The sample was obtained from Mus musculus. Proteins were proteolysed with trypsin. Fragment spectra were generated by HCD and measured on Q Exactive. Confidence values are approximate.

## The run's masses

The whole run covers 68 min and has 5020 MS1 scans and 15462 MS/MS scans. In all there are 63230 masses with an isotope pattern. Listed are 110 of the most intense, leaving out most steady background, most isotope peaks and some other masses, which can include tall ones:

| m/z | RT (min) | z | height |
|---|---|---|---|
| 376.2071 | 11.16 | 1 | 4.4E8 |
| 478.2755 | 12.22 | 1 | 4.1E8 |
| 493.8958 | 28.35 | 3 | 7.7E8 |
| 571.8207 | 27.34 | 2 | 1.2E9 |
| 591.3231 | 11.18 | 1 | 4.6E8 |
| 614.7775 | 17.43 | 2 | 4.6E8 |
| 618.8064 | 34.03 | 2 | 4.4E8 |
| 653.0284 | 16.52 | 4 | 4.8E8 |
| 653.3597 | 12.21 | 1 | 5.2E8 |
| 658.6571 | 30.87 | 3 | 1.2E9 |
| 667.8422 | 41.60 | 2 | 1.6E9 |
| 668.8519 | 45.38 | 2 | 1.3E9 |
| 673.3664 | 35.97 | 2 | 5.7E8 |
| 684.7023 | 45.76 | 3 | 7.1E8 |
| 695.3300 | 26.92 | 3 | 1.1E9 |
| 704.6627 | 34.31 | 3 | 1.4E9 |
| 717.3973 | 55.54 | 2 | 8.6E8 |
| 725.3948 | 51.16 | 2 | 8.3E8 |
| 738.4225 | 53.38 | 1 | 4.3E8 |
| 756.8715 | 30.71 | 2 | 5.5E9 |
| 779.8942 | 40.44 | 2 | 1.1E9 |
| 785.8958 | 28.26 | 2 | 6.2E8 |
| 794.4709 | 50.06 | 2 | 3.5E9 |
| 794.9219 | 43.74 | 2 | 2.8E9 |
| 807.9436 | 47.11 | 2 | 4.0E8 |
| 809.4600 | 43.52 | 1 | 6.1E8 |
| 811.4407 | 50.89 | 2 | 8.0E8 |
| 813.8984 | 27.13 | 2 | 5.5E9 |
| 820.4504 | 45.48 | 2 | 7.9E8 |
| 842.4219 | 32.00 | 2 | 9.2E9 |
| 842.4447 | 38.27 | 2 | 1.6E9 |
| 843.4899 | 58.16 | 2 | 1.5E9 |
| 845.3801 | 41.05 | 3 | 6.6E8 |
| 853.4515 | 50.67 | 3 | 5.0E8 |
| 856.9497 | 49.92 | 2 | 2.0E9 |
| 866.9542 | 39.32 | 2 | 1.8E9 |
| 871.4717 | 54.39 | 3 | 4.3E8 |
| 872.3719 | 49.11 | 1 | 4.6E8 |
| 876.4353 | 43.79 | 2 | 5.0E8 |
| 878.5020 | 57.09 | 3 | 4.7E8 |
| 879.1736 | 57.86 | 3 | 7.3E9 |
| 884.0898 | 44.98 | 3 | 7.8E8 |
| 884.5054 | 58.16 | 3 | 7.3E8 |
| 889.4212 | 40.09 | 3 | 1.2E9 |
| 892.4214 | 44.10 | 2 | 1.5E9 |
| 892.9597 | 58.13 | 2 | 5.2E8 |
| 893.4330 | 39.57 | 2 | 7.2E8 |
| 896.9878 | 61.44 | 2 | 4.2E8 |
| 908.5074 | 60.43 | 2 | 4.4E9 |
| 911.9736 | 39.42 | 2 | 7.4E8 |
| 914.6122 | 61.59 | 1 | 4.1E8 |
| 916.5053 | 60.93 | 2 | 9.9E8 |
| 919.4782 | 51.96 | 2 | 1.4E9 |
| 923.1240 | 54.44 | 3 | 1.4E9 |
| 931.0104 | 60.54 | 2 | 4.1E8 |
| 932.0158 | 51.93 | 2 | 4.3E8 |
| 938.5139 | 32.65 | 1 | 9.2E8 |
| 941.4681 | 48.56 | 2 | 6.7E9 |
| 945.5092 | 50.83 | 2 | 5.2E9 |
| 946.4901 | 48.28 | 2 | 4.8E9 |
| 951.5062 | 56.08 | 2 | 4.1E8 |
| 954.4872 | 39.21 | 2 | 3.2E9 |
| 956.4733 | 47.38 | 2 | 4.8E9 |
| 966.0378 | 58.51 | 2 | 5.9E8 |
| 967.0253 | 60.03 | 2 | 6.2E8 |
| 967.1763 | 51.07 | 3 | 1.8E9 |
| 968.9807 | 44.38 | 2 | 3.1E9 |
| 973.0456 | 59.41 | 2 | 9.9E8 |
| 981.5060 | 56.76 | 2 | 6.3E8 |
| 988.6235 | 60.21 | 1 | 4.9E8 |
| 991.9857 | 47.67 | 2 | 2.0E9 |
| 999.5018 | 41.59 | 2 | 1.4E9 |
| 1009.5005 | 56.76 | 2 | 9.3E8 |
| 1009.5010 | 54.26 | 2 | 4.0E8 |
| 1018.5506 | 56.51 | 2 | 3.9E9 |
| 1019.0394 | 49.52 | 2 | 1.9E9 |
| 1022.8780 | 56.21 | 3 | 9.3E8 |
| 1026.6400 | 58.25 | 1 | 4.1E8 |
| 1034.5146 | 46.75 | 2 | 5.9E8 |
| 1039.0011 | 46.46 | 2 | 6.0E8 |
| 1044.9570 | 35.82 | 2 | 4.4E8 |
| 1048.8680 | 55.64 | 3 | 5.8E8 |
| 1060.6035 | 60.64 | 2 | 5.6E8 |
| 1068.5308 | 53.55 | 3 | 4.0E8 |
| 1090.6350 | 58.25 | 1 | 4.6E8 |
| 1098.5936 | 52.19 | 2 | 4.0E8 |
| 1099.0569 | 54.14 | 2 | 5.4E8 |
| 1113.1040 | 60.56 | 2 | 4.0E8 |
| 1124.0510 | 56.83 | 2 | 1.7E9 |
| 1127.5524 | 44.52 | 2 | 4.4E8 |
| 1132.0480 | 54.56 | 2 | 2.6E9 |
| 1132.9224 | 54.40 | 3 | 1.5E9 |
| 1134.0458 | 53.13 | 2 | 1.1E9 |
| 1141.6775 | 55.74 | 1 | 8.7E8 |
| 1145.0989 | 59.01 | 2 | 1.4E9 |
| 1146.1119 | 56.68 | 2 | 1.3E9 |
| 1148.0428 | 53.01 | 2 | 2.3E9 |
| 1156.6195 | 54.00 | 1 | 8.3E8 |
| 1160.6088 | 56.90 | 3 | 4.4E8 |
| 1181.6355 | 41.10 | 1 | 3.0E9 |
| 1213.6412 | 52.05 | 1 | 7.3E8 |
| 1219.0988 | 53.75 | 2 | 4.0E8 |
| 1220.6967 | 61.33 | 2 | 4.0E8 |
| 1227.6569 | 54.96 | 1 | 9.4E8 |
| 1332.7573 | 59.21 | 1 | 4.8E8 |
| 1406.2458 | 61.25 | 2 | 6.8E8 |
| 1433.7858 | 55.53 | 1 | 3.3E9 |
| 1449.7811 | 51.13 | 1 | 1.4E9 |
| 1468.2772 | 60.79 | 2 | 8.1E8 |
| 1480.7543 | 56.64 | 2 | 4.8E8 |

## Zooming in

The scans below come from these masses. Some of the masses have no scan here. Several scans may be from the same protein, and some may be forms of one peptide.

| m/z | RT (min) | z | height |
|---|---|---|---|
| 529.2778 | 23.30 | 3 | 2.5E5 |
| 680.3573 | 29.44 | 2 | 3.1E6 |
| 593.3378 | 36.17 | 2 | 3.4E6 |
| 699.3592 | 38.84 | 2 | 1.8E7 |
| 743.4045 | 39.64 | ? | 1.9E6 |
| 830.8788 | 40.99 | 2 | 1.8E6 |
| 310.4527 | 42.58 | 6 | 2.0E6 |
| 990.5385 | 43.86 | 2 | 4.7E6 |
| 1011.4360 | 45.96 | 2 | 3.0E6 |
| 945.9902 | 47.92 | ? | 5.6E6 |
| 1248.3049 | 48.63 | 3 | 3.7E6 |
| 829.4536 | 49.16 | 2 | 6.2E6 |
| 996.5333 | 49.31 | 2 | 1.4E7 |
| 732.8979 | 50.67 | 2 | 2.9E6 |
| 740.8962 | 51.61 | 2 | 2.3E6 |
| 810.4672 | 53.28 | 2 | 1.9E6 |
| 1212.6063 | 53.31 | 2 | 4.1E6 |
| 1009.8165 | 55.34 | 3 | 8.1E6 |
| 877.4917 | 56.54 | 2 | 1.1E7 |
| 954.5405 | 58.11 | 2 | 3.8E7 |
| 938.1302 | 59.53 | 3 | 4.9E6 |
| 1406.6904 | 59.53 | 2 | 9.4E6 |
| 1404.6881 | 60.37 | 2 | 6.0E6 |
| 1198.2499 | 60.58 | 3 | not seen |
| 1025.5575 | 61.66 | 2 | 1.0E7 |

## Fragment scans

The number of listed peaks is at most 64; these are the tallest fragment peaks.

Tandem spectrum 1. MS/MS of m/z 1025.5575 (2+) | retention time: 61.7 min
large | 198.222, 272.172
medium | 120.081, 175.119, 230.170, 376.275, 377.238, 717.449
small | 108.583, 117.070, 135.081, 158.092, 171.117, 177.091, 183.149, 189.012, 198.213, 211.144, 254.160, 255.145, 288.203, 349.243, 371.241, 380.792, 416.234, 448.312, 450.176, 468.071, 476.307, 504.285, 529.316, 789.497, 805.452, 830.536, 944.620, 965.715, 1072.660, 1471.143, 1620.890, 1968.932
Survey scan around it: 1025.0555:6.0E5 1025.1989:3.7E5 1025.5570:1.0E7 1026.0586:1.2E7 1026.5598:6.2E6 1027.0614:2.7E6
Potential peptides:
#1 [TMT6plex]-FVLQLLELFDSEDPR [confident]
Source protein: Serine/threonine-protein phosphatase 2A 56 kDa regulatory subunit gamma isoform (Ppp2r5c, Q60996) (or a close relative)
What each peak is:
ion	m/z
Imm-F	120.081
y1-NH3	158.092
y1	175.119
whole tag	230.170
y2-H2O	254.160
y2-NH3	255.145
y2	272.172
a1	349.243
b1	377.238
a2	448.312
b2	476.307
b4	717.449
b5	830.536
b7	1072.660

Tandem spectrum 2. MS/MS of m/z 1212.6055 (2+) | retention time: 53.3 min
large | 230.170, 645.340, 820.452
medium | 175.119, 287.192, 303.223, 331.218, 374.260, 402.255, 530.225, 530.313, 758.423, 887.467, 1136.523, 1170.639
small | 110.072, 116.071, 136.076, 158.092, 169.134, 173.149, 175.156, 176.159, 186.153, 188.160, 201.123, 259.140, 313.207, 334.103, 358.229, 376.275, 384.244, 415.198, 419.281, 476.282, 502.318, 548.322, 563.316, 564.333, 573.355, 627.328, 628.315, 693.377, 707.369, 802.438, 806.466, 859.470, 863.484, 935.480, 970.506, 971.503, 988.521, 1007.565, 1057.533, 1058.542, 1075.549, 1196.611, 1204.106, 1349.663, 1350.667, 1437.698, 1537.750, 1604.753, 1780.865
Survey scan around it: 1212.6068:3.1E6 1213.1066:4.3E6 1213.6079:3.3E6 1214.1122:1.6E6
Potential peptides:
#1 [TMT6plex]-TAQDLETSPVW[Dioxidation]DLGSSSLTR [fairly confident]
Source protein: Protein transport protein Sec16A (Sec16a, E9QAT4)
What each peak is:
ion	m/z
y1-NH3	158.092
y1	175.119
int SL	201.123
whole tag	230.170
y2-NH3	259.140
a1	303.223
b1	331.218
int W[Dioxidation]D	334.103
a2	374.260
b2-H2O	384.244
b2	402.255
int PVW[Dioxidation]	415.198
y4	476.282
a3	502.318
int PVW[Dioxidation]D	530.225
b3	530.313
y5	563.316
b4-H2O	627.328
b4-NH3	628.315
b4	645.340
y7	707.369
b5	758.423
y8-H2O	802.438
y8	820.452
a6	859.470
b6	887.467
y9	935.480
b7-H2O	970.506
b7-H2O iso1	971.503
b7	988.521
b8-H2O	1057.533
b8-H2O iso1	1058.542
b8	1075.549
y10-NH3	1136.523
y12	1349.663
y12 iso1	1350.667
y14	1537.750
b12	1604.753

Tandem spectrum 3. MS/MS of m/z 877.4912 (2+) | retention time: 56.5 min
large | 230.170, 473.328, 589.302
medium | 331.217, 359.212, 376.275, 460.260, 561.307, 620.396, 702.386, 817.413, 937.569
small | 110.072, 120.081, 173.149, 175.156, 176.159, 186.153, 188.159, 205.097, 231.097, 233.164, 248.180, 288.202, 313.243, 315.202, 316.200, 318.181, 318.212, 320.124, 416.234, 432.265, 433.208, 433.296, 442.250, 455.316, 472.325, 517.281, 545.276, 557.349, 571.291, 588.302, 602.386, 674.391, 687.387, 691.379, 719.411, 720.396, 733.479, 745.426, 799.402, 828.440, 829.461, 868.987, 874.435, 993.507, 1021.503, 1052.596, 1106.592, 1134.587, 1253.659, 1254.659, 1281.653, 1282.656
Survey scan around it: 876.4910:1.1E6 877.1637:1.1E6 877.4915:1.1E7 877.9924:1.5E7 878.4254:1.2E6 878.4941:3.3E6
Potential peptides:
#1 [TMT6plex]-ETEIN[Deamidated]GFLFPK[TMT6plex] [confident]
Source protein: Sterol 26-hydroxylase, mitochondrial (Cyp27a1, Q9DBG1)
What each peak is:
ion	m/z
Imm-F	120.081
int GF	205.097
whole tag	230.170
int TE	231.097
int GFL	318.181
int N[Deamidated]GF	320.124
a1	331.217
b1	359.212
y1	376.275
a2	432.265
int IN[Deamidated]GF	433.208
b2-H2O	442.250
y2-H2O	455.316
b2	460.260
y2	473.328
a3	561.307
b3-H2O	571.291
b3	589.302
y3-H2O	602.386
y3	620.396
a4	674.391
b4	702.386
y4	733.479
b5-H2O	799.402
b5	817.413
b6	874.435
y6	937.569
a7	993.507
b7	1021.503
y7	1052.596
a8	1106.592
b8	1134.587
a9	1253.659
a9 iso1	1254.659
b9	1281.653
b9 iso1	1282.656

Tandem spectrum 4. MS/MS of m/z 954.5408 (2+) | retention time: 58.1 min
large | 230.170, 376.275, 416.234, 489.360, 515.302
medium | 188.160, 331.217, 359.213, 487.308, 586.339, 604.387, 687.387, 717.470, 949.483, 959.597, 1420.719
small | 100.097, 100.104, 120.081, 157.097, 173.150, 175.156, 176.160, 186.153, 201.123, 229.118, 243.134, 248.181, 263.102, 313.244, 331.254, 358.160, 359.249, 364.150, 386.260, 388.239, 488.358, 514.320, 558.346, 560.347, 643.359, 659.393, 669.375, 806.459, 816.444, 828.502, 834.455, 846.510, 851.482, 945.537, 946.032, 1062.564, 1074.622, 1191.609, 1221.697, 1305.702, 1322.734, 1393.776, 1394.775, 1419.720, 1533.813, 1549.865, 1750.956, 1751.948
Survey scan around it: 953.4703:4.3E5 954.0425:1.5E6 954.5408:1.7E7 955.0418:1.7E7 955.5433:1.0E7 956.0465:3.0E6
Potential peptides:
#1 [TMT6plex]-EGVATFDLELDLK[TMT6plex] [confident]
Source protein: Immunoglobulin-like and fibronectin type III domain-containing protein 1 (Igfn1, Q3KNY0)
What each peak is:
ion	m/z
Imm-F	120.081
int GV	157.097
int DL-CO	201.123
int DL	229.118
whole tag	230.170
int LE	243.134
int FD	263.102
a1	331.217
int DLE	358.160
b1	359.213
y1-NH3	359.249
int TFD	364.150
y1	376.275
a2	388.239
b2	416.234
a3	487.308
y2	489.360
b3	515.302
a4	558.346
b4	586.339
y3	604.387
a5	659.393
b5-H2O	669.375
b5	687.387
y4	717.470
a6	806.459
b6-H2O	816.444
y5-H2O	828.502
b6	834.455
y5	846.510
prec-H2O++	945.537
prec-NH3++	946.032
b7	949.483
y6	959.597
b8	1062.564
y7	1074.622
b9	1191.609
y8	1221.697
y9-NH3	1305.702
y9	1322.734
y10	1393.776
y10 iso1	1394.775
b11	1419.720
b11 iso1	1420.719
y12	1549.865

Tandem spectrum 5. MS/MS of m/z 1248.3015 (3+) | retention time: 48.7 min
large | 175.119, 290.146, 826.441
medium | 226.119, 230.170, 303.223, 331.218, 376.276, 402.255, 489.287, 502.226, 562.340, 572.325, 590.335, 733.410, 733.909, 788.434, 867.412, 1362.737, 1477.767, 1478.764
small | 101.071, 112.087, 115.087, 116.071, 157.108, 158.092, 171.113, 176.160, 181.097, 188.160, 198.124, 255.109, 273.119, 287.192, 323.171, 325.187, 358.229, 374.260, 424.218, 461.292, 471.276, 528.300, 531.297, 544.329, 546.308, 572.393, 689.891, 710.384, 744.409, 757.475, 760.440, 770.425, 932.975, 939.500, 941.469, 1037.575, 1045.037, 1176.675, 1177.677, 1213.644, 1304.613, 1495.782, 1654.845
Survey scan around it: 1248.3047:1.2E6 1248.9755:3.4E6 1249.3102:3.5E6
Potential peptides:
#1 [TMT6plex]-TASTPTPPQTGGSLEPQPN[Deamidated]GESPQVAVIIRPDDR [tentative]
Source protein: Eukaryotic translation initiation factor 4 gamma 1 (Eif4g1, Q6NZJ6), if the peptide is right
What each peak is:
ion	m/z
Imm-Q	101.071
Imm-R-NH3	112.087
y1-H2O	157.108
y1-NH3	158.092
int VA	171.113
y1	175.119
int PQ-CO	198.124
int PQ	226.119
whole tag	230.170
y2-NH3	273.119
y2	290.146
a1	303.223
int PPQ	323.171
int PQV	325.187
b1	331.218
a2	374.260
b2	402.255
int TPPQ	424.218
a3	461.292
b3-H2O	471.276
b3	489.287
y4	502.226
a4	562.340
b4-H2O	572.325
b4	590.335
y12++	689.891
y13++	733.410
y13++ iso1	733.909
a6	760.440
b6-H2O	770.425
b6	788.434
y15++	826.441
y9-NH3	1037.575
y19++	1045.037
b15	1654.845

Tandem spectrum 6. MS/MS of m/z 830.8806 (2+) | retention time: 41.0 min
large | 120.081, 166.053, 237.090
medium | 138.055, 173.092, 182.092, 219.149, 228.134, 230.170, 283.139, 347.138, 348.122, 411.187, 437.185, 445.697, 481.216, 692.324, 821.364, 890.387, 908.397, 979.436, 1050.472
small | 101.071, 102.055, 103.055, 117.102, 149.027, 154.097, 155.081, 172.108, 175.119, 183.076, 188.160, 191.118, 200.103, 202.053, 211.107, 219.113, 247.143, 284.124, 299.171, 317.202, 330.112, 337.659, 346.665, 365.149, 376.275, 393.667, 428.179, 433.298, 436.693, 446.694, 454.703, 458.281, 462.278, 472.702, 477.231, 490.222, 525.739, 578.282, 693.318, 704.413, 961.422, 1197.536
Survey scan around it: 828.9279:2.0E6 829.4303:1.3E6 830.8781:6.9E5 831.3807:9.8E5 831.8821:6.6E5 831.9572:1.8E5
Potential peptides:
#1 [TMT6plex]-SC[Carbamidomethyl]TNESAAFVQAM[Oxidation] [confident]
Source protein: Carnitine O-palmitoyltransferase 1, muscle isoform (Cpt1b, Q924X2)
What each peak is:
ion	m/z
Imm-Q	101.071
Imm-E	102.055
Imm-F	120.081
y1	166.053
int QA-CO	172.108
y2-CH4SO	173.092
int AF-CO	191.118
int QA	200.103
int AF	219.113
int FV-CO	219.149
int VQ	228.134
whole tag	230.170
y2	237.090
int FV	247.143
int VQA	299.171
b1	317.202
y3-H2O	347.138
y3-NH3	348.122
y3	365.149
b2	477.231
b3	578.282
b4	692.324
b5	821.364
b6-H2O	890.387
b6	908.397
b7-H2O	961.422
b7	979.436
b8	1050.472
b9	1197.536

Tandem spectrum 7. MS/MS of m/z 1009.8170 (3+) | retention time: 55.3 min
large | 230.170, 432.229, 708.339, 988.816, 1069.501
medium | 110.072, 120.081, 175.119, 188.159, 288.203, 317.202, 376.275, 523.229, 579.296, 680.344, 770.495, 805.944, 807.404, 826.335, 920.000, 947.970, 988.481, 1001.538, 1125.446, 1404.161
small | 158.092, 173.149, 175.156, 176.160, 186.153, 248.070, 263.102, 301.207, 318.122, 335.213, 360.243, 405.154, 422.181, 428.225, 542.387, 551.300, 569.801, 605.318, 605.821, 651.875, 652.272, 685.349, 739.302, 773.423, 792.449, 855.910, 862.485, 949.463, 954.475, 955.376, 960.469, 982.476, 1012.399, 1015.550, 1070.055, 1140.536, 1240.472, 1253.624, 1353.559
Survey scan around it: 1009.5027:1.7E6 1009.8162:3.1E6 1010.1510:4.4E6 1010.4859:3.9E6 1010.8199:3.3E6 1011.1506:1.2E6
Potential peptides:
#1 [TMT6plex]-SDFEVFDALK[TMT6plex]LDSM[Oxidation]ESSETSC[Carbamidomethyl]R [confident]
Source protein: 5'-AMP-activated protein kinase subunit beta-2 (Prkab2, Q6PAM0)
What each peak is:
ion	m/z
Imm-F	120.081
y1-NH3	158.092
y1	175.119
whole tag	230.170
int SC[Carbamidomethyl]	248.070
int DF	263.102
b1	317.202
y2-NH3	318.122
y3-NH3	405.154
y3	422.181
b2	432.229
y4	523.229
int ALK[TMT6plex]	542.387
a3	551.300
b3	579.296
y5	652.272
a4	680.344
b4	708.339
y6	739.302
b10++	805.944
b5	807.404
y7	826.335
b11++	862.485
b12++	920.000
b6	954.475
y8	955.376
prec-CH4SO+++	988.481
prec-CH4SO+++ iso1	988.816
b7	1069.501
y10-CH4SO	1125.446
b8	1140.536
y11-CH4SO	1240.472
b9	1253.624
y12-CH4SO	1353.559

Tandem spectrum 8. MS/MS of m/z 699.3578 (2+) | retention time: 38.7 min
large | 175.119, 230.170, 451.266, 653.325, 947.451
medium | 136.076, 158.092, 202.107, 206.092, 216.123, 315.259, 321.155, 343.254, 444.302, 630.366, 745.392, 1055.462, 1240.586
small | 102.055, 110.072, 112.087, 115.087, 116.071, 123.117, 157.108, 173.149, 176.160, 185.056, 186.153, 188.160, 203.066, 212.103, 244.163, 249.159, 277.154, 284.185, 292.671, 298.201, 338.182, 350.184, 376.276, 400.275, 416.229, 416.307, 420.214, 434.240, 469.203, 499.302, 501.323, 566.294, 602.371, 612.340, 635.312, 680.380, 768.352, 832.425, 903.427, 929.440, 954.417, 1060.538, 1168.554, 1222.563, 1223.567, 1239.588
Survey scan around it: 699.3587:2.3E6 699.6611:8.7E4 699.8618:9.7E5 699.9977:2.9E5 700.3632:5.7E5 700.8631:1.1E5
Potential peptides:
#1 [TMT6plex]-LTGEDSDLYR [confident]
Source protein: Immunoglobulin-like and fibronectin type III domain-containing protein 1 (Igfn1, Q3KNY0)
What each peak is:
ion	m/z
Imm-E	102.055
Imm-R-NH3	112.087
Imm-Y	136.076
y1-H2O	157.108
y1-NH3	158.092
y1	175.119
int DS-H2O	185.056
int DS	203.066
whole tag	230.170
int LY-CO	249.159
int LY	277.154
a1	315.259
y2-NH3	321.155
y2	338.182
b1	343.254
a2	416.307
y3-NH3	434.240
b2	444.302
y3	451.266
y8-NH3++	469.203
b3	501.323
y4	566.294
a4	602.371
b4	630.366
y5-H2O	635.312
y5	653.325
b5	745.392
y6	768.352
b6	832.425
b7-H2O	929.440
b7	947.451
y8	954.417
y9	1055.462
b8	1060.538

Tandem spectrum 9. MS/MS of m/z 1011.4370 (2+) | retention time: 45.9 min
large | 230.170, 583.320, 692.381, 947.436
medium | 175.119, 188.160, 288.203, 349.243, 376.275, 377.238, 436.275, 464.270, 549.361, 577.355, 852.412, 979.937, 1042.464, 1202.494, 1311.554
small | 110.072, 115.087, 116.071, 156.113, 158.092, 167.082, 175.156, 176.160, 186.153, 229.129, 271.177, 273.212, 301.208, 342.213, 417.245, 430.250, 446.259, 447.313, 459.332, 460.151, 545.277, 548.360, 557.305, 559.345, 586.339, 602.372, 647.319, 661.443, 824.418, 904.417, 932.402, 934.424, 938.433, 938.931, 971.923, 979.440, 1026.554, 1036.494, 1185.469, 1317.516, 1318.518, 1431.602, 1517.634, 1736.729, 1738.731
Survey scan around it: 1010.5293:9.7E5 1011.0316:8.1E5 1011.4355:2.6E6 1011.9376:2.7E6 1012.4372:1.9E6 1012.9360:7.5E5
Potential peptides:
#1 [TMT6plex]-FSLDC[Carbamidomethyl]PSC[Carbamidomethyl]DM[Oxidation]M[Oxidation]ELR [confident]
Source protein: Cell division cycle and apoptosis regulator protein 1 (Ccar1, Q8CH18)
What each peak is:
ion	m/z
y1-NH3	158.092
y1	175.119
whole tag	230.170
y2-NH3	271.177
y2	288.203
a1	349.243
b1	377.238
y3	417.245
a2	436.275
b2-H2O	446.259
int DC[Carbamidomethyl]PS	460.151
b2	464.270
a3	549.361
b3-H2O	559.345
b3	577.355
y5-CH4SO	647.319
b4	692.381
a5	824.418
b5	852.412
prec-CH4SO++	979.440
prec-CH4SO++ iso1	979.937
b7	1036.494
b9	1311.554
Looks chimeric with: [TMT6plex]-AEDEEEINAELTAK[TMT6plex], 2+, precursor 1010.53. Ions: y1 376.275, b2 430.250, y2 447.313, b3 545.277, y3 548.360, y4 661.443, b6 932.402

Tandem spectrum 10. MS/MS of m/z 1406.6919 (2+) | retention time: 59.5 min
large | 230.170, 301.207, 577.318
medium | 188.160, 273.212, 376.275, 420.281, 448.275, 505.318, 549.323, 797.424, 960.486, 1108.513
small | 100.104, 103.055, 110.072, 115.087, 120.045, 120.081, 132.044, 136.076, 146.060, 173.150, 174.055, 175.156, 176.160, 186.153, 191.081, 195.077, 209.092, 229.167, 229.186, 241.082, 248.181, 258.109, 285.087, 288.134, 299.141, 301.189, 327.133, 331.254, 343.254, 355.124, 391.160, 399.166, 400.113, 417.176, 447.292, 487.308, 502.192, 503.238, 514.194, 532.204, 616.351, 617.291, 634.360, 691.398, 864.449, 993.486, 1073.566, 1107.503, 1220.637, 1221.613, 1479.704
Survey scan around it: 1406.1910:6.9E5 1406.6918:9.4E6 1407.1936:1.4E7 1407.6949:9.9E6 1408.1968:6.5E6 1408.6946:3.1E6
Potential peptides:
#1 [TMT6plex]-AFEPW[Trp->Kynurenin]EDIQENFLYYEEK[TMT6plex] [fairly confident]
Source protein: C->U-editing enzyme APOBEC-2 (Apobec2, Q9WV35)
What each peak is:
ion	m/z
Imm-F	120.081
Imm-Y	136.076
whole tag	230.170
int QE	258.109
a1	273.212
int PW[Trp->Kynurenin]	288.134
int YY-CO	299.141
b1	301.207
int YY	327.133
y1	376.275
int ENF	391.160
int EPW[Trp->Kynurenin]-H2O	399.166
int EPW[Trp->Kynurenin]	417.176
a2	420.281
b2	448.275
y2-H2O	487.308
y2	505.318
int PW[Trp->Kynurenin]ED	532.204
a3	549.323
b3	577.318
y3-H2O	616.351
y3	634.360
y4	797.424
b5	864.449
y5	960.486
b6	993.486
y6	1073.566
b7	1108.513
y7	1220.637

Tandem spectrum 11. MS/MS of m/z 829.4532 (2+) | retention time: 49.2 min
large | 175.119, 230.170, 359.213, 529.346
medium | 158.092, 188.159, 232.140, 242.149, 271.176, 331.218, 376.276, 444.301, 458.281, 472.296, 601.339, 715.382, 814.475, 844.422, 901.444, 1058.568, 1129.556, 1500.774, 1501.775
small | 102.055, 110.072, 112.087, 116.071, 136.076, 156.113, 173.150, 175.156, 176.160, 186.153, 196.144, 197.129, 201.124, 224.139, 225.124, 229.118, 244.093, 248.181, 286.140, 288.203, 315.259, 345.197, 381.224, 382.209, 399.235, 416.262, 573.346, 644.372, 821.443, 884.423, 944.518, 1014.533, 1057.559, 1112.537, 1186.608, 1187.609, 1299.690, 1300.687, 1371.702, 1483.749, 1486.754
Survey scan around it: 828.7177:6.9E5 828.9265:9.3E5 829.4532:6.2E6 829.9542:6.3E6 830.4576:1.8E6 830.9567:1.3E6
Potential peptides:
#1 [TMT6plex]-EIENEGLDIQLR [confident]
Source protein: Protein diaphanous homolog 2 (Diaph2, O70566)
What each peak is:
ion	m/z
Imm-E	102.055
Imm-R-NH3	112.087
y1-NH3	158.092
y1	175.119
int LD-CO	201.124
int LD	229.118
whole tag	230.170
int IQ	242.149
int EN	244.093
y2-NH3	271.176
int GLD	286.140
y2	288.203
a1	331.218
b1	359.213
y3-NH3	399.235
y3	416.262
a2	444.301
b2	472.296
y4	529.346
a3	573.346
b3	601.339
y5	644.372
b4	715.382
y7	814.475
b5	844.422
b6-NH3	884.423
b6	901.444
b7	1014.533
y9	1057.559
b8-NH3	1112.537
b8	1129.556
y10	1186.608
y10 iso1	1187.609
y11	1299.690
y11 iso1	1300.687

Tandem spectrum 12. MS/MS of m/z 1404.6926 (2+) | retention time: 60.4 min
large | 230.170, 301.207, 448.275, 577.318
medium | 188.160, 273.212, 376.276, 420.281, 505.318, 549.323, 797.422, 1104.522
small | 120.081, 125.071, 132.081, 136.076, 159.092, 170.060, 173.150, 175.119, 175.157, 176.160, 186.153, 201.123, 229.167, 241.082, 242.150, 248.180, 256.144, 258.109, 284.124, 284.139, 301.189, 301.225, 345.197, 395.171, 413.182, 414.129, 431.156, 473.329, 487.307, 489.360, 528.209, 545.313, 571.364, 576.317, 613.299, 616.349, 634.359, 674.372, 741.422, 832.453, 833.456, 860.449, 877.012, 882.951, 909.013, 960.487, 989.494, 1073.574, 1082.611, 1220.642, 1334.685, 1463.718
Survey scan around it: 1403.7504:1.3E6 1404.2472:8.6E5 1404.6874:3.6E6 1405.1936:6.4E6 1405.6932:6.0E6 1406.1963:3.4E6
Relative to scan 10, the neutral mass is about 4.00 Da lighter. Shared peaks include scan 10's b3, y1, y2, y3, y4, y5, y6 and y7. Shifted by that mass: that scan's b5 to 860.449, b6 to 989.494, b7 to 1104.522.
Potential peptides:
#1 [TMT6plex]-AFEPWEDIQENFLYYEEK[TMT6plex] [confident]
Source protein: C->U-editing enzyme APOBEC-2 (Apobec2, Q9WV35)
What each peak is:
ion	m/z
Imm-F	120.081
Imm-Y	136.076
Imm-W	159.092
whole tag	230.170
int IQ	242.150
int PW-CO	256.144
int QE	258.109
a1	273.212
int PW	284.139
b1	301.207
y1	376.276
int EPW-H2O	395.171
int EPW	413.182
a2	420.281
int WED	431.156
b2	448.275
y2-H2O	487.307
y2	505.318
int PWED	528.209
a3	549.323
b3	577.318
y3-H2O	616.349
y3	634.359
b4	674.372
y4	797.422
a5	832.453
a5 iso1	833.456
b5	860.449
y5	960.487
b6	989.494
y6	1073.574
b7	1104.522
y7	1220.642
y8	1334.685
y9	1463.718

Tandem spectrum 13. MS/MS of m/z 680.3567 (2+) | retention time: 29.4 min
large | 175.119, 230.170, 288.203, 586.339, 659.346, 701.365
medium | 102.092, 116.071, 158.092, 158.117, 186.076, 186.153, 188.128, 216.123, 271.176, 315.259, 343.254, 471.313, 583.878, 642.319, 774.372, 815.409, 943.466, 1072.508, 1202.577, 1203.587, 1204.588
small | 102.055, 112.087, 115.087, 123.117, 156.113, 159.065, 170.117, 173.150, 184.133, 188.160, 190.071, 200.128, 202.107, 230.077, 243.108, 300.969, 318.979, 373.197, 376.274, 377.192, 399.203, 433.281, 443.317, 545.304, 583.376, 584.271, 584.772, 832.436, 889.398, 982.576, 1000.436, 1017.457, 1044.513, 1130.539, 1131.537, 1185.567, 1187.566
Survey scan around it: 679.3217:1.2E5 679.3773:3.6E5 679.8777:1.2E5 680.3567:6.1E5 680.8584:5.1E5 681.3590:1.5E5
Potential peptides:
#1 [TMT6plex]-LQDDNQELR [confident]
Source protein: Coiled-coil domain-containing protein 85C (Ccdc85c, E9Q6B2)
What each peak is:
ion	m/z
Imm-E	102.055
Imm-R-NH3	112.087
y1-NH3	158.092
y1	175.119
int DN	230.077
whole tag	230.170
int NQ	243.108
y2-NH3	271.176
y2	288.203
a1	315.259
b1	343.254
a2	443.317
b2	471.313
y4	545.304
b3	586.339
y5-NH3	642.319
y5	659.346
b4	701.365
y6	774.372
b5	815.409
y7	889.398
b6	943.466
y8-NH3	1000.436
y8	1017.457
a7	1044.513
b7	1072.508

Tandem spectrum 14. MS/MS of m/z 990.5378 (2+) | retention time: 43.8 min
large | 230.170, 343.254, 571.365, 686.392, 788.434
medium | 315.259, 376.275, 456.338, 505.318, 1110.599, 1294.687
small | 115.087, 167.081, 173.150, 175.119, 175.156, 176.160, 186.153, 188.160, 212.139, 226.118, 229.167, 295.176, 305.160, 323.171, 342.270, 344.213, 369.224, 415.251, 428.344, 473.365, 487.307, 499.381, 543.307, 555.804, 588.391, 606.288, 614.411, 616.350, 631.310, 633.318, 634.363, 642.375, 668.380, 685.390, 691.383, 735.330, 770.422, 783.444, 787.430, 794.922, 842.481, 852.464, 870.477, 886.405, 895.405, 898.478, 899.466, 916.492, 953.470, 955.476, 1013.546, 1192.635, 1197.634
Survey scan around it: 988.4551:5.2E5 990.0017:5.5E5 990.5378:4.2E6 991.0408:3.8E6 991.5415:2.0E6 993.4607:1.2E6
Potential peptides:
#1 [TMT6plex]-ILDDPSPPQPGEEK[TMT6plex] [confident]
Source protein: Carnitine O-palmitoyltransferase 1, muscle isoform (Cpt1b, Q924X2)
What each peak is:
ion	m/z
int PQ	226.118
whole tag	230.170
a1	315.259
int PPQ	323.171
b1	343.254
y1	376.275
a2	428.344
b2	456.338
y2-H2O	487.307
y2	505.318
y8++	555.804
b3	571.365
int PPQPGE	606.288
y3-H2O	616.350
y3	634.363
b4-H2O	668.380
b4	686.392
y4	691.383
y5-H2O	770.422
b5	783.444
y5	788.434
a6	842.481
b6-H2O	852.464
b6	870.477
y6-H2O	898.478
y6-NH3	899.466
y6	916.492
y7	1013.546
y8	1110.599
b9	1192.635
y9	1197.634
y10	1294.687

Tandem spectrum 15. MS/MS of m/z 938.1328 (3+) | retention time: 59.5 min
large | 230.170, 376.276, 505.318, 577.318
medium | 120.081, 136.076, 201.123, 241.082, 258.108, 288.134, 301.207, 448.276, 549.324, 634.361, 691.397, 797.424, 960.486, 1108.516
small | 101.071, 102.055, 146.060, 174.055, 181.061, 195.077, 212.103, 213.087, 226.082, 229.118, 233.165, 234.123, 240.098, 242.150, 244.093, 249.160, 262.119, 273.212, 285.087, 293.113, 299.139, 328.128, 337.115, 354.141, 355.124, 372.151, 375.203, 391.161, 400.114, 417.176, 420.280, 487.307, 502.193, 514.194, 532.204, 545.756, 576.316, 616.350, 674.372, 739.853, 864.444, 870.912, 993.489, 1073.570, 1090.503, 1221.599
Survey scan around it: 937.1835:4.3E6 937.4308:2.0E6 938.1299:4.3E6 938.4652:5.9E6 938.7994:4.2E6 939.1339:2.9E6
The same neutral mass as scan 10, at another charge and at about the same time. The peaks in common include scan 10's b6, b7, y1, y2, y3, y4, y5 and y6.
Potential peptides:
#1 [TMT6plex]-AFEPW[Trp->Kynurenin]EDIQENFLYYEEK[TMT6plex] [fairly confident]
Source protein: C->U-editing enzyme APOBEC-2 (Apobec2, Q9WV35)
What each peak is:
ion	m/z
Imm-Q	101.071
Imm-E	102.055
Imm-F	120.081
Imm-Y	136.076
int DI-CO	201.123
int EN-H2O	226.082
int DI	229.118
whole tag	230.170
int NF-CO	234.123
int QE-H2O	240.098
int IQ	242.150
int EN	244.093
int QE	258.108
int NF	262.119
a1	273.212
int PW[Trp->Kynurenin]	288.134
int YE	293.113
b1	301.207
int QEN-H2O	354.141
int QEN	372.151
int NFL	375.203
y1	376.276
int ENF	391.161
int EPW[Trp->Kynurenin]	417.176
a2	420.280
b2	448.276
y2-H2O	487.307
y2	505.318
int PW[Trp->Kynurenin]ED	532.204
a3	549.324
b3	577.318
y3-H2O	616.350
y3	634.361
b4	674.372
y4	797.424
b5	864.444
y5	960.486
b6	993.489
y6	1073.570
b7-H2O	1090.503
b7	1108.516
b8	1221.599

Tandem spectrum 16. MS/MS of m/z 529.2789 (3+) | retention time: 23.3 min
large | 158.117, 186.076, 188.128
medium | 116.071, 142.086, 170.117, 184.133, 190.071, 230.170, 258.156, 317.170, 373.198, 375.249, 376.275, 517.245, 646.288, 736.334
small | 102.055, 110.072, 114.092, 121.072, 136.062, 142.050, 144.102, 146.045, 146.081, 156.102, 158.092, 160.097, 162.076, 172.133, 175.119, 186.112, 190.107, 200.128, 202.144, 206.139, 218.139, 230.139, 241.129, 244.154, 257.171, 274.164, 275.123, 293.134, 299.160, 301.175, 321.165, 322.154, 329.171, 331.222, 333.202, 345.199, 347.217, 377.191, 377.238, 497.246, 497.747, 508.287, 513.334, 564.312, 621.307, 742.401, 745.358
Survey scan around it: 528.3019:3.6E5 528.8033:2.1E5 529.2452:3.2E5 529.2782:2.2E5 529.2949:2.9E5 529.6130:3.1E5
Potential peptides:
#1 [TMT6plex]-DGN[Deamidated]EVVGGDHK[TMT6plex] [leaning]
Source protein: Immunoglobulin-like and fibronectin type III domain-containing protein 1 (Igfn1, Q3KNY0), if the peptide is right
What each peak is:
ion	m/z
Imm-E	102.055
Imm-H	110.072
whole tag	230.170
y2++	257.171
b1	345.199
y1	376.275
y2	513.334
b3	517.245
b4	646.288
y5	742.401
b5	745.358

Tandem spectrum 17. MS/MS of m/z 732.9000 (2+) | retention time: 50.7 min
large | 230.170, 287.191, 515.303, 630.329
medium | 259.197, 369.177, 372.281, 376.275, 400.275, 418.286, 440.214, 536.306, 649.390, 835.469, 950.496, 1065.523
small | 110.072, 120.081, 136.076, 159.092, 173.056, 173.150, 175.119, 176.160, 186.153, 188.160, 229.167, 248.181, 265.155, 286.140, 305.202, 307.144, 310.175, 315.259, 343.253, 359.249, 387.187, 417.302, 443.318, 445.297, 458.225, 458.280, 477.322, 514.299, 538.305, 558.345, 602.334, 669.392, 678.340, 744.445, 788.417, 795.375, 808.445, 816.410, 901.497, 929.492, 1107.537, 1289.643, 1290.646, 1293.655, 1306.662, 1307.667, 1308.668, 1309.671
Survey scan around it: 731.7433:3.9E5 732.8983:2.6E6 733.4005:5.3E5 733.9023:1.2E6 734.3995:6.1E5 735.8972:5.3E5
Potential peptides:
#1 [TMT6plex]-GIN[Deamidated]DWLC[Carbamidomethyl]K[TMT6plex] [confident]
Source protein: Protein-cysteine N-palmitoyltransferase HHAT-like protein (Hhatl, Q9D1G3)
What each peak is:
ion	m/z
Imm-W	159.092
whole tag	230.170
a1	259.197
b1	287.191
y1-NH3	359.249
a2	372.281
y1	376.275
b2	400.275
b3	515.303
y2	536.306
a4	602.334
b4	630.329
y3	649.390
a5	788.417
b5	816.410
y4	835.469
a6	901.497
b6	929.492
y5	950.496
y6	1065.523

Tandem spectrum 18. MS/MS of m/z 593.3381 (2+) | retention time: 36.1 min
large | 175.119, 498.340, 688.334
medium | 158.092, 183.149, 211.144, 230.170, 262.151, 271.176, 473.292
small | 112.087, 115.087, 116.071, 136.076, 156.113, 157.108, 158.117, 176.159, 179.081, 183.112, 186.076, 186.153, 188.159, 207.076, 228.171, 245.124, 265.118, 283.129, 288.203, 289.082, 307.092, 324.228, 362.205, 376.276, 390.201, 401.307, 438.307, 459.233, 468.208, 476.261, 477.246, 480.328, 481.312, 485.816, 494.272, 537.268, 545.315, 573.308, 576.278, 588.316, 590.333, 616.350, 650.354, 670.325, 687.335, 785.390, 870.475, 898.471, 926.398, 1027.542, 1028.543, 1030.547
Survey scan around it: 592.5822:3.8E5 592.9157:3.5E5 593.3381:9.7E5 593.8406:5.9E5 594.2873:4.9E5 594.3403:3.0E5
Potential peptides:
#1 [TMT6plex]-DK[Succinyl]DPILR [fairly confident]
Source protein: 26S proteasome non-ATPase regulatory subunit 1 (Psmd1, Q3TXS7)
What each peak is:
ion	m/z
Imm-R-NH3	112.087
y1-H2O	157.108
y1-NH3	158.092
y1	175.119
int PI-CO	183.149
int PI	211.144
whole tag	230.170
y2-NH3	271.176
y2	288.203
int PIL	324.228
y4-H2O	480.328
y4-NH3	481.312
y4	498.340
a2	545.315
b2	573.308
b3-H2O	670.325
b3	688.334
b4	785.390
a5	870.475
b5	898.471

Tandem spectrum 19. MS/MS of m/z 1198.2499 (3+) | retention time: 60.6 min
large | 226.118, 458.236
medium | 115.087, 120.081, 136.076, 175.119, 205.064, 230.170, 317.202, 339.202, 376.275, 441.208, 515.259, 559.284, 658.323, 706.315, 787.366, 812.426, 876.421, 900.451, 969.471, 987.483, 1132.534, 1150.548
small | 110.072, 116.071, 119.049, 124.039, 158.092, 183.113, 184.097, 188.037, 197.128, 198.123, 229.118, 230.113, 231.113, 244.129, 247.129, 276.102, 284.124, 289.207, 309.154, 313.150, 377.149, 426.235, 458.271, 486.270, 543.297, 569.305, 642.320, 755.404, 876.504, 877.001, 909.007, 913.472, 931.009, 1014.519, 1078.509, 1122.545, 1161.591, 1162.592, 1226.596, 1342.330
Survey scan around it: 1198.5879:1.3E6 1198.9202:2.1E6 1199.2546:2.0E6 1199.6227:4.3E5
Potential peptides:
#1 [TMT6plex]-SPEDELSYPQLFTAGM[Oxidation]LSGVFTTGIM[Oxidation]TPGER [fairly confident]
Source protein: Mitochondrial carnitine/acylcarnitine carrier protein (Slc25a20, Q9Z2Z6)
What each peak is:
ion	m/z
Imm-F	120.081
Imm-Y	136.076
y1-NH3	158.092
y1	175.119
int PQ-CO	198.123
int GM[Oxidation]	205.064
int PQ	226.118
int TAG	230.113
whole tag	230.170
int SGV	244.129
int AGM[Oxidation]	276.102
int PGE	284.124
a1	289.207
b1	317.202
int PQL	339.202
int TAGM[Oxidation]	377.149
y4-NH3	441.208
y4	458.236
int PQLF	486.270
b3	543.297
y5	559.284
y6-CH4SO	642.320
b4	658.323
y6	706.315
y7-CH4SO	755.404
b5	787.366
y8-CH4SO	812.426
y8	876.421
b6	900.451
y9-CH4SO	913.472
b7-H2O	969.471
b7	987.483
y10-CH4SO	1014.519
y10	1078.509
a8	1122.545
b8-H2O	1132.534
b8	1150.548
y11-CH4SO	1161.591
y11-CH4SO iso1	1162.592

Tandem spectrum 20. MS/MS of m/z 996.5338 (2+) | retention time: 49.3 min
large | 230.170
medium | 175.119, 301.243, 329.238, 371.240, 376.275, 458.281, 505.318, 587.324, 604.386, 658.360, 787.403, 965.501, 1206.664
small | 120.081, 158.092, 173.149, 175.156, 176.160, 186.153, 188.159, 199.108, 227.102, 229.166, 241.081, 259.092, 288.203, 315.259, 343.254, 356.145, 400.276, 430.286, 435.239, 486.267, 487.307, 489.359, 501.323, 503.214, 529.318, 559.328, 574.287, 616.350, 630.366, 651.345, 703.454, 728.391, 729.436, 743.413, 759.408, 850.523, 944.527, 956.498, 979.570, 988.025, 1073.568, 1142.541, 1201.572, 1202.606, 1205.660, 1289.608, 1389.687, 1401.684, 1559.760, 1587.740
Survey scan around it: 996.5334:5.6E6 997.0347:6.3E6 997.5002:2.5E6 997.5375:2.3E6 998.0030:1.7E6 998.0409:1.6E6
Potential peptides:
#1 [TMT6plex]-VEEAEPEEFVVEK[TMT6plex] [confident]
Source protein: Chromobox protein homolog 3 (Cbx3, P23198)
What each peak is:
ion	m/z
Imm-F	120.081
int EP-CO	199.108
int EP	227.102
whole tag	230.170
int EE-H2O	241.081
int EE	259.092
a1	301.243
b1	329.238
int EPE	356.145
y1	376.275
a2	430.286
b2	458.281
y2-H2O	487.307
int PEEF	503.214
y2	505.318
a3	559.328
b3	587.324
y3	604.386
a4	630.366
b4	658.360
y4	703.454
a5	759.408
b5	787.403
y5	850.523
y6	979.570
prec-NH3++	988.025
b8	1142.541
y8	1205.660
y8 iso1	1206.664
b9	1289.608
Looks chimeric with: [TMT6plex]-LGESLSQEELEDM[Oxidation]IR, 2+, precursor 997.50. Ions: y1 175.119, y2 288.203, b2 400.276, y3 435.239, b3 529.318, b4 616.350, b5 729.436, b7 944.527, b8 1073.568, b9 1202.606, b12 1559.760

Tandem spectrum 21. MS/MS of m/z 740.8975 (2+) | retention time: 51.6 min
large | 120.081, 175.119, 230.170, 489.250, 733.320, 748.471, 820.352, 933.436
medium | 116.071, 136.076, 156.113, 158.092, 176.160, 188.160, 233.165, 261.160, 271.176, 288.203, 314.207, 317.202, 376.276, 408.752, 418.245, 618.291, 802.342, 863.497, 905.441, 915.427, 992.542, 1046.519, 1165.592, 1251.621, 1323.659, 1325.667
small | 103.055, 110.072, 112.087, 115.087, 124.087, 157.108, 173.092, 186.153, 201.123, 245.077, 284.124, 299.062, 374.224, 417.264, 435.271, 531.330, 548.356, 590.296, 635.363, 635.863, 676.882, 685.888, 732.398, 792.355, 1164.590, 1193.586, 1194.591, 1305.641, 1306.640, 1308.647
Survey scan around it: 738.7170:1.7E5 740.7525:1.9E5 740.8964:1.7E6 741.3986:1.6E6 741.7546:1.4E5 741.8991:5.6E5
Potential peptides:
#1 [TMT6plex]-SGDQ[Deamidated]DSILFIR [confident]
Source protein: Myosin-binding protein H (Mybph, P70402)
What each peak is:
ion	m/z
Imm-R-NH3	112.087
Imm-F	120.081
y1-H2O	157.108
y1-NH3	158.092
y1	175.119
int SI	201.123
whole tag	230.170
int LF-CO	233.165
int DQ[Deamidated]	245.077
int LF	261.160
y2-NH3	271.176
y2	288.203
int SIL	314.207
b1	317.202
b2	374.224
y3-NH3	418.245
y3	435.271
b3	489.250
y4-NH3	531.330
y4	548.356
a4	590.296
b4	618.291
b5	733.320
y6	748.471
a6	792.355
b6-H2O	802.342
b6	820.352
y7	863.497
a7	905.441
b7-H2O	915.427
b7	933.436
y8	992.542
b8	1046.519
y10	1164.590
a9	1165.592
b9	1193.586
b9 iso1	1194.591

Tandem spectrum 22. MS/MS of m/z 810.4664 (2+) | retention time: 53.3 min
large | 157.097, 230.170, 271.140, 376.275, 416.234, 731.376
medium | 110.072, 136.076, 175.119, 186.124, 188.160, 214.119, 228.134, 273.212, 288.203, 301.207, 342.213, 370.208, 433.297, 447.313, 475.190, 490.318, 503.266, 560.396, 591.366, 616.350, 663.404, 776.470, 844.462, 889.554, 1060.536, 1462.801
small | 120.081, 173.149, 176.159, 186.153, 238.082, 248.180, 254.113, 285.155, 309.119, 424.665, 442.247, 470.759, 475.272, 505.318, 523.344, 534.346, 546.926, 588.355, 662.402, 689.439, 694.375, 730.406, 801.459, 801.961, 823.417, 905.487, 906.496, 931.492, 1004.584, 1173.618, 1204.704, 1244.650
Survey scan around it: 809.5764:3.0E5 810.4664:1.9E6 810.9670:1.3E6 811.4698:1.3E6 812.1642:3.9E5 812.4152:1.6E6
Potential peptides:
#1 [TMT6plex]-ADSLDLSELAK[TMT6plex] [confident]
Source protein: ARF GTPase-activating protein GIT2 (Git2, Q9JLQ2)
What each peak is:
ion	m/z
whole tag	230.170
a1	273.212
b1	301.207
y1	376.275
b2	416.234
y2	447.313
a3	475.272
b3	503.266
y3	560.396
a4	588.355
b4	616.350
y4	689.439
b5	731.376
y5	776.470
prec-H2O++	801.459
prec-H2O++ iso1	801.961
b6	844.462
y6	889.554
b7	931.492
y7	1004.584
b8	1060.536
b9	1173.618
y9	1204.704
b10	1244.650

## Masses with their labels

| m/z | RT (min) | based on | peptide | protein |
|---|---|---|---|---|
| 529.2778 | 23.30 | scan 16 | [TMT6plex]-DGN[Deamidated]EVVGGDHK[TMT6plex] (uncertain) | Igfn1, if the peptide is right |
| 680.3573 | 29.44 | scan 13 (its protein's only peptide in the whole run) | [TMT6plex]-LQDDNQELR | Ccdc85c (rests on one peptide) |
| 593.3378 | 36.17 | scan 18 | [TMT6plex]-DK[Succinyl]DPILR | Psmd1 |
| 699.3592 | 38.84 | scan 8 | [TMT6plex]-LTGEDSDLYR | Igfn1 |
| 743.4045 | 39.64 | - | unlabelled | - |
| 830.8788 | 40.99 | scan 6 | [TMT6plex]-SC[Carbamidomethyl]TNESAAFVQAM[Oxidation] | Cpt1b |
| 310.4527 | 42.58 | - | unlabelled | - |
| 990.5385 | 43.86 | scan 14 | [TMT6plex]-ILDDPSPPQPGEEK[TMT6plex] | Cpt1b |
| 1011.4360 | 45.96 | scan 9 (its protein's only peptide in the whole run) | [TMT6plex]-FSLDC[Carbamidomethyl]PSC[Carbamidomethyl]DM[Oxidation]M[Oxidation]ELR | Ccar1 (rests on one peptide) |
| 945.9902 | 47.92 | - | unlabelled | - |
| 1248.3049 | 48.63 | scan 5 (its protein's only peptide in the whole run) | [TMT6plex]-TASTPTPPQTGGSLEPQPN[Deamidated]GESPQVAVIIRPDDR (only a guess) | Eif4g1, if the peptide is right (rests on one peptide) |
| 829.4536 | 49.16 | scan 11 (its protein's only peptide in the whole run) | [TMT6plex]-EIENEGLDIQLR | Diaph2 (rests on one peptide) |
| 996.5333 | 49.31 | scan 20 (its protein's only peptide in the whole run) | [TMT6plex]-VEEAEPEEFVVEK[TMT6plex] | Cbx3 (rests on one peptide) |
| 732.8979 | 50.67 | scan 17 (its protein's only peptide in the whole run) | [TMT6plex]-GIN[Deamidated]DWLC[Carbamidomethyl]K[TMT6plex] | Hhatl (rests on one peptide) |
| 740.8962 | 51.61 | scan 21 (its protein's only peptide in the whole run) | [TMT6plex]-SGDQ[Deamidated]DSILFIR | Mybph (rests on one peptide) |
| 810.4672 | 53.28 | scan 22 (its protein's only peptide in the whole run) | [TMT6plex]-ADSLDLSELAK[TMT6plex] | Git2 (rests on one peptide) |
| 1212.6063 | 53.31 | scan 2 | [TMT6plex]-TAQDLETSPVW[Dioxidation]DLGSSSLTR | Sec16a |
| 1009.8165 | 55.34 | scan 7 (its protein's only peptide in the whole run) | [TMT6plex]-SDFEVFDALK[TMT6plex]LDSM[Oxidation]ESSETSC[Carbamidomethyl]R | Prkab2 (rests on one peptide) |
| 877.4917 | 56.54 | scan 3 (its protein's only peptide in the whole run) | [TMT6plex]-ETEIN[Deamidated]GFLFPK[TMT6plex] | Cyp27a1 (rests on one peptide) |
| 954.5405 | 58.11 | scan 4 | [TMT6plex]-EGVATFDLELDLK[TMT6plex] | Igfn1 |
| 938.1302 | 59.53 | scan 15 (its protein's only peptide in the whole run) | [TMT6plex]-AFEPW[Trp->Kynurenin]EDIQENFLYYEEK[TMT6plex] | Apobec2 (rests on one peptide) |
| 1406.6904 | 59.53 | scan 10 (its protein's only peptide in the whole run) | [TMT6plex]-AFEPW[Trp->Kynurenin]EDIQENFLYYEEK[TMT6plex] | Apobec2 (rests on one peptide) |
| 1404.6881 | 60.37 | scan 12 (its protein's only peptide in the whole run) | [TMT6plex]-AFEPWEDIQENFLYYEEK[TMT6plex] | Apobec2 (rests on one peptide) |
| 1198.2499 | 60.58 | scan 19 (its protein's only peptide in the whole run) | [TMT6plex]-SPEDELSYPQLFTAGM[Oxidation]LSGVFTTGIM[Oxidation]TPGER | Slc25a20 (rests on one peptide) |
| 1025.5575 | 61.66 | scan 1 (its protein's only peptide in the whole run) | [TMT6plex]-FVLQLLELFDSEDPR | Ppp2r5c (or a close relative) (rests on one peptide) |

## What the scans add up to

- Scans 4 and 8: 2 peptides of Immunoglobulin-like and fibronectin type III domain-containing protein 1 (Igfn1, Q3KNY0). These scans cover residues 251-260 and 386-398 of its 2849 residues. Scan 16 may belong here too.
- Scans 6 and 14: 2 peptides of Carnitine O-palmitoyltransferase 1, muscle isoform (Cpt1b, Q924X2). These scans cover residues 367-380 and 607-619 of its 772 residues.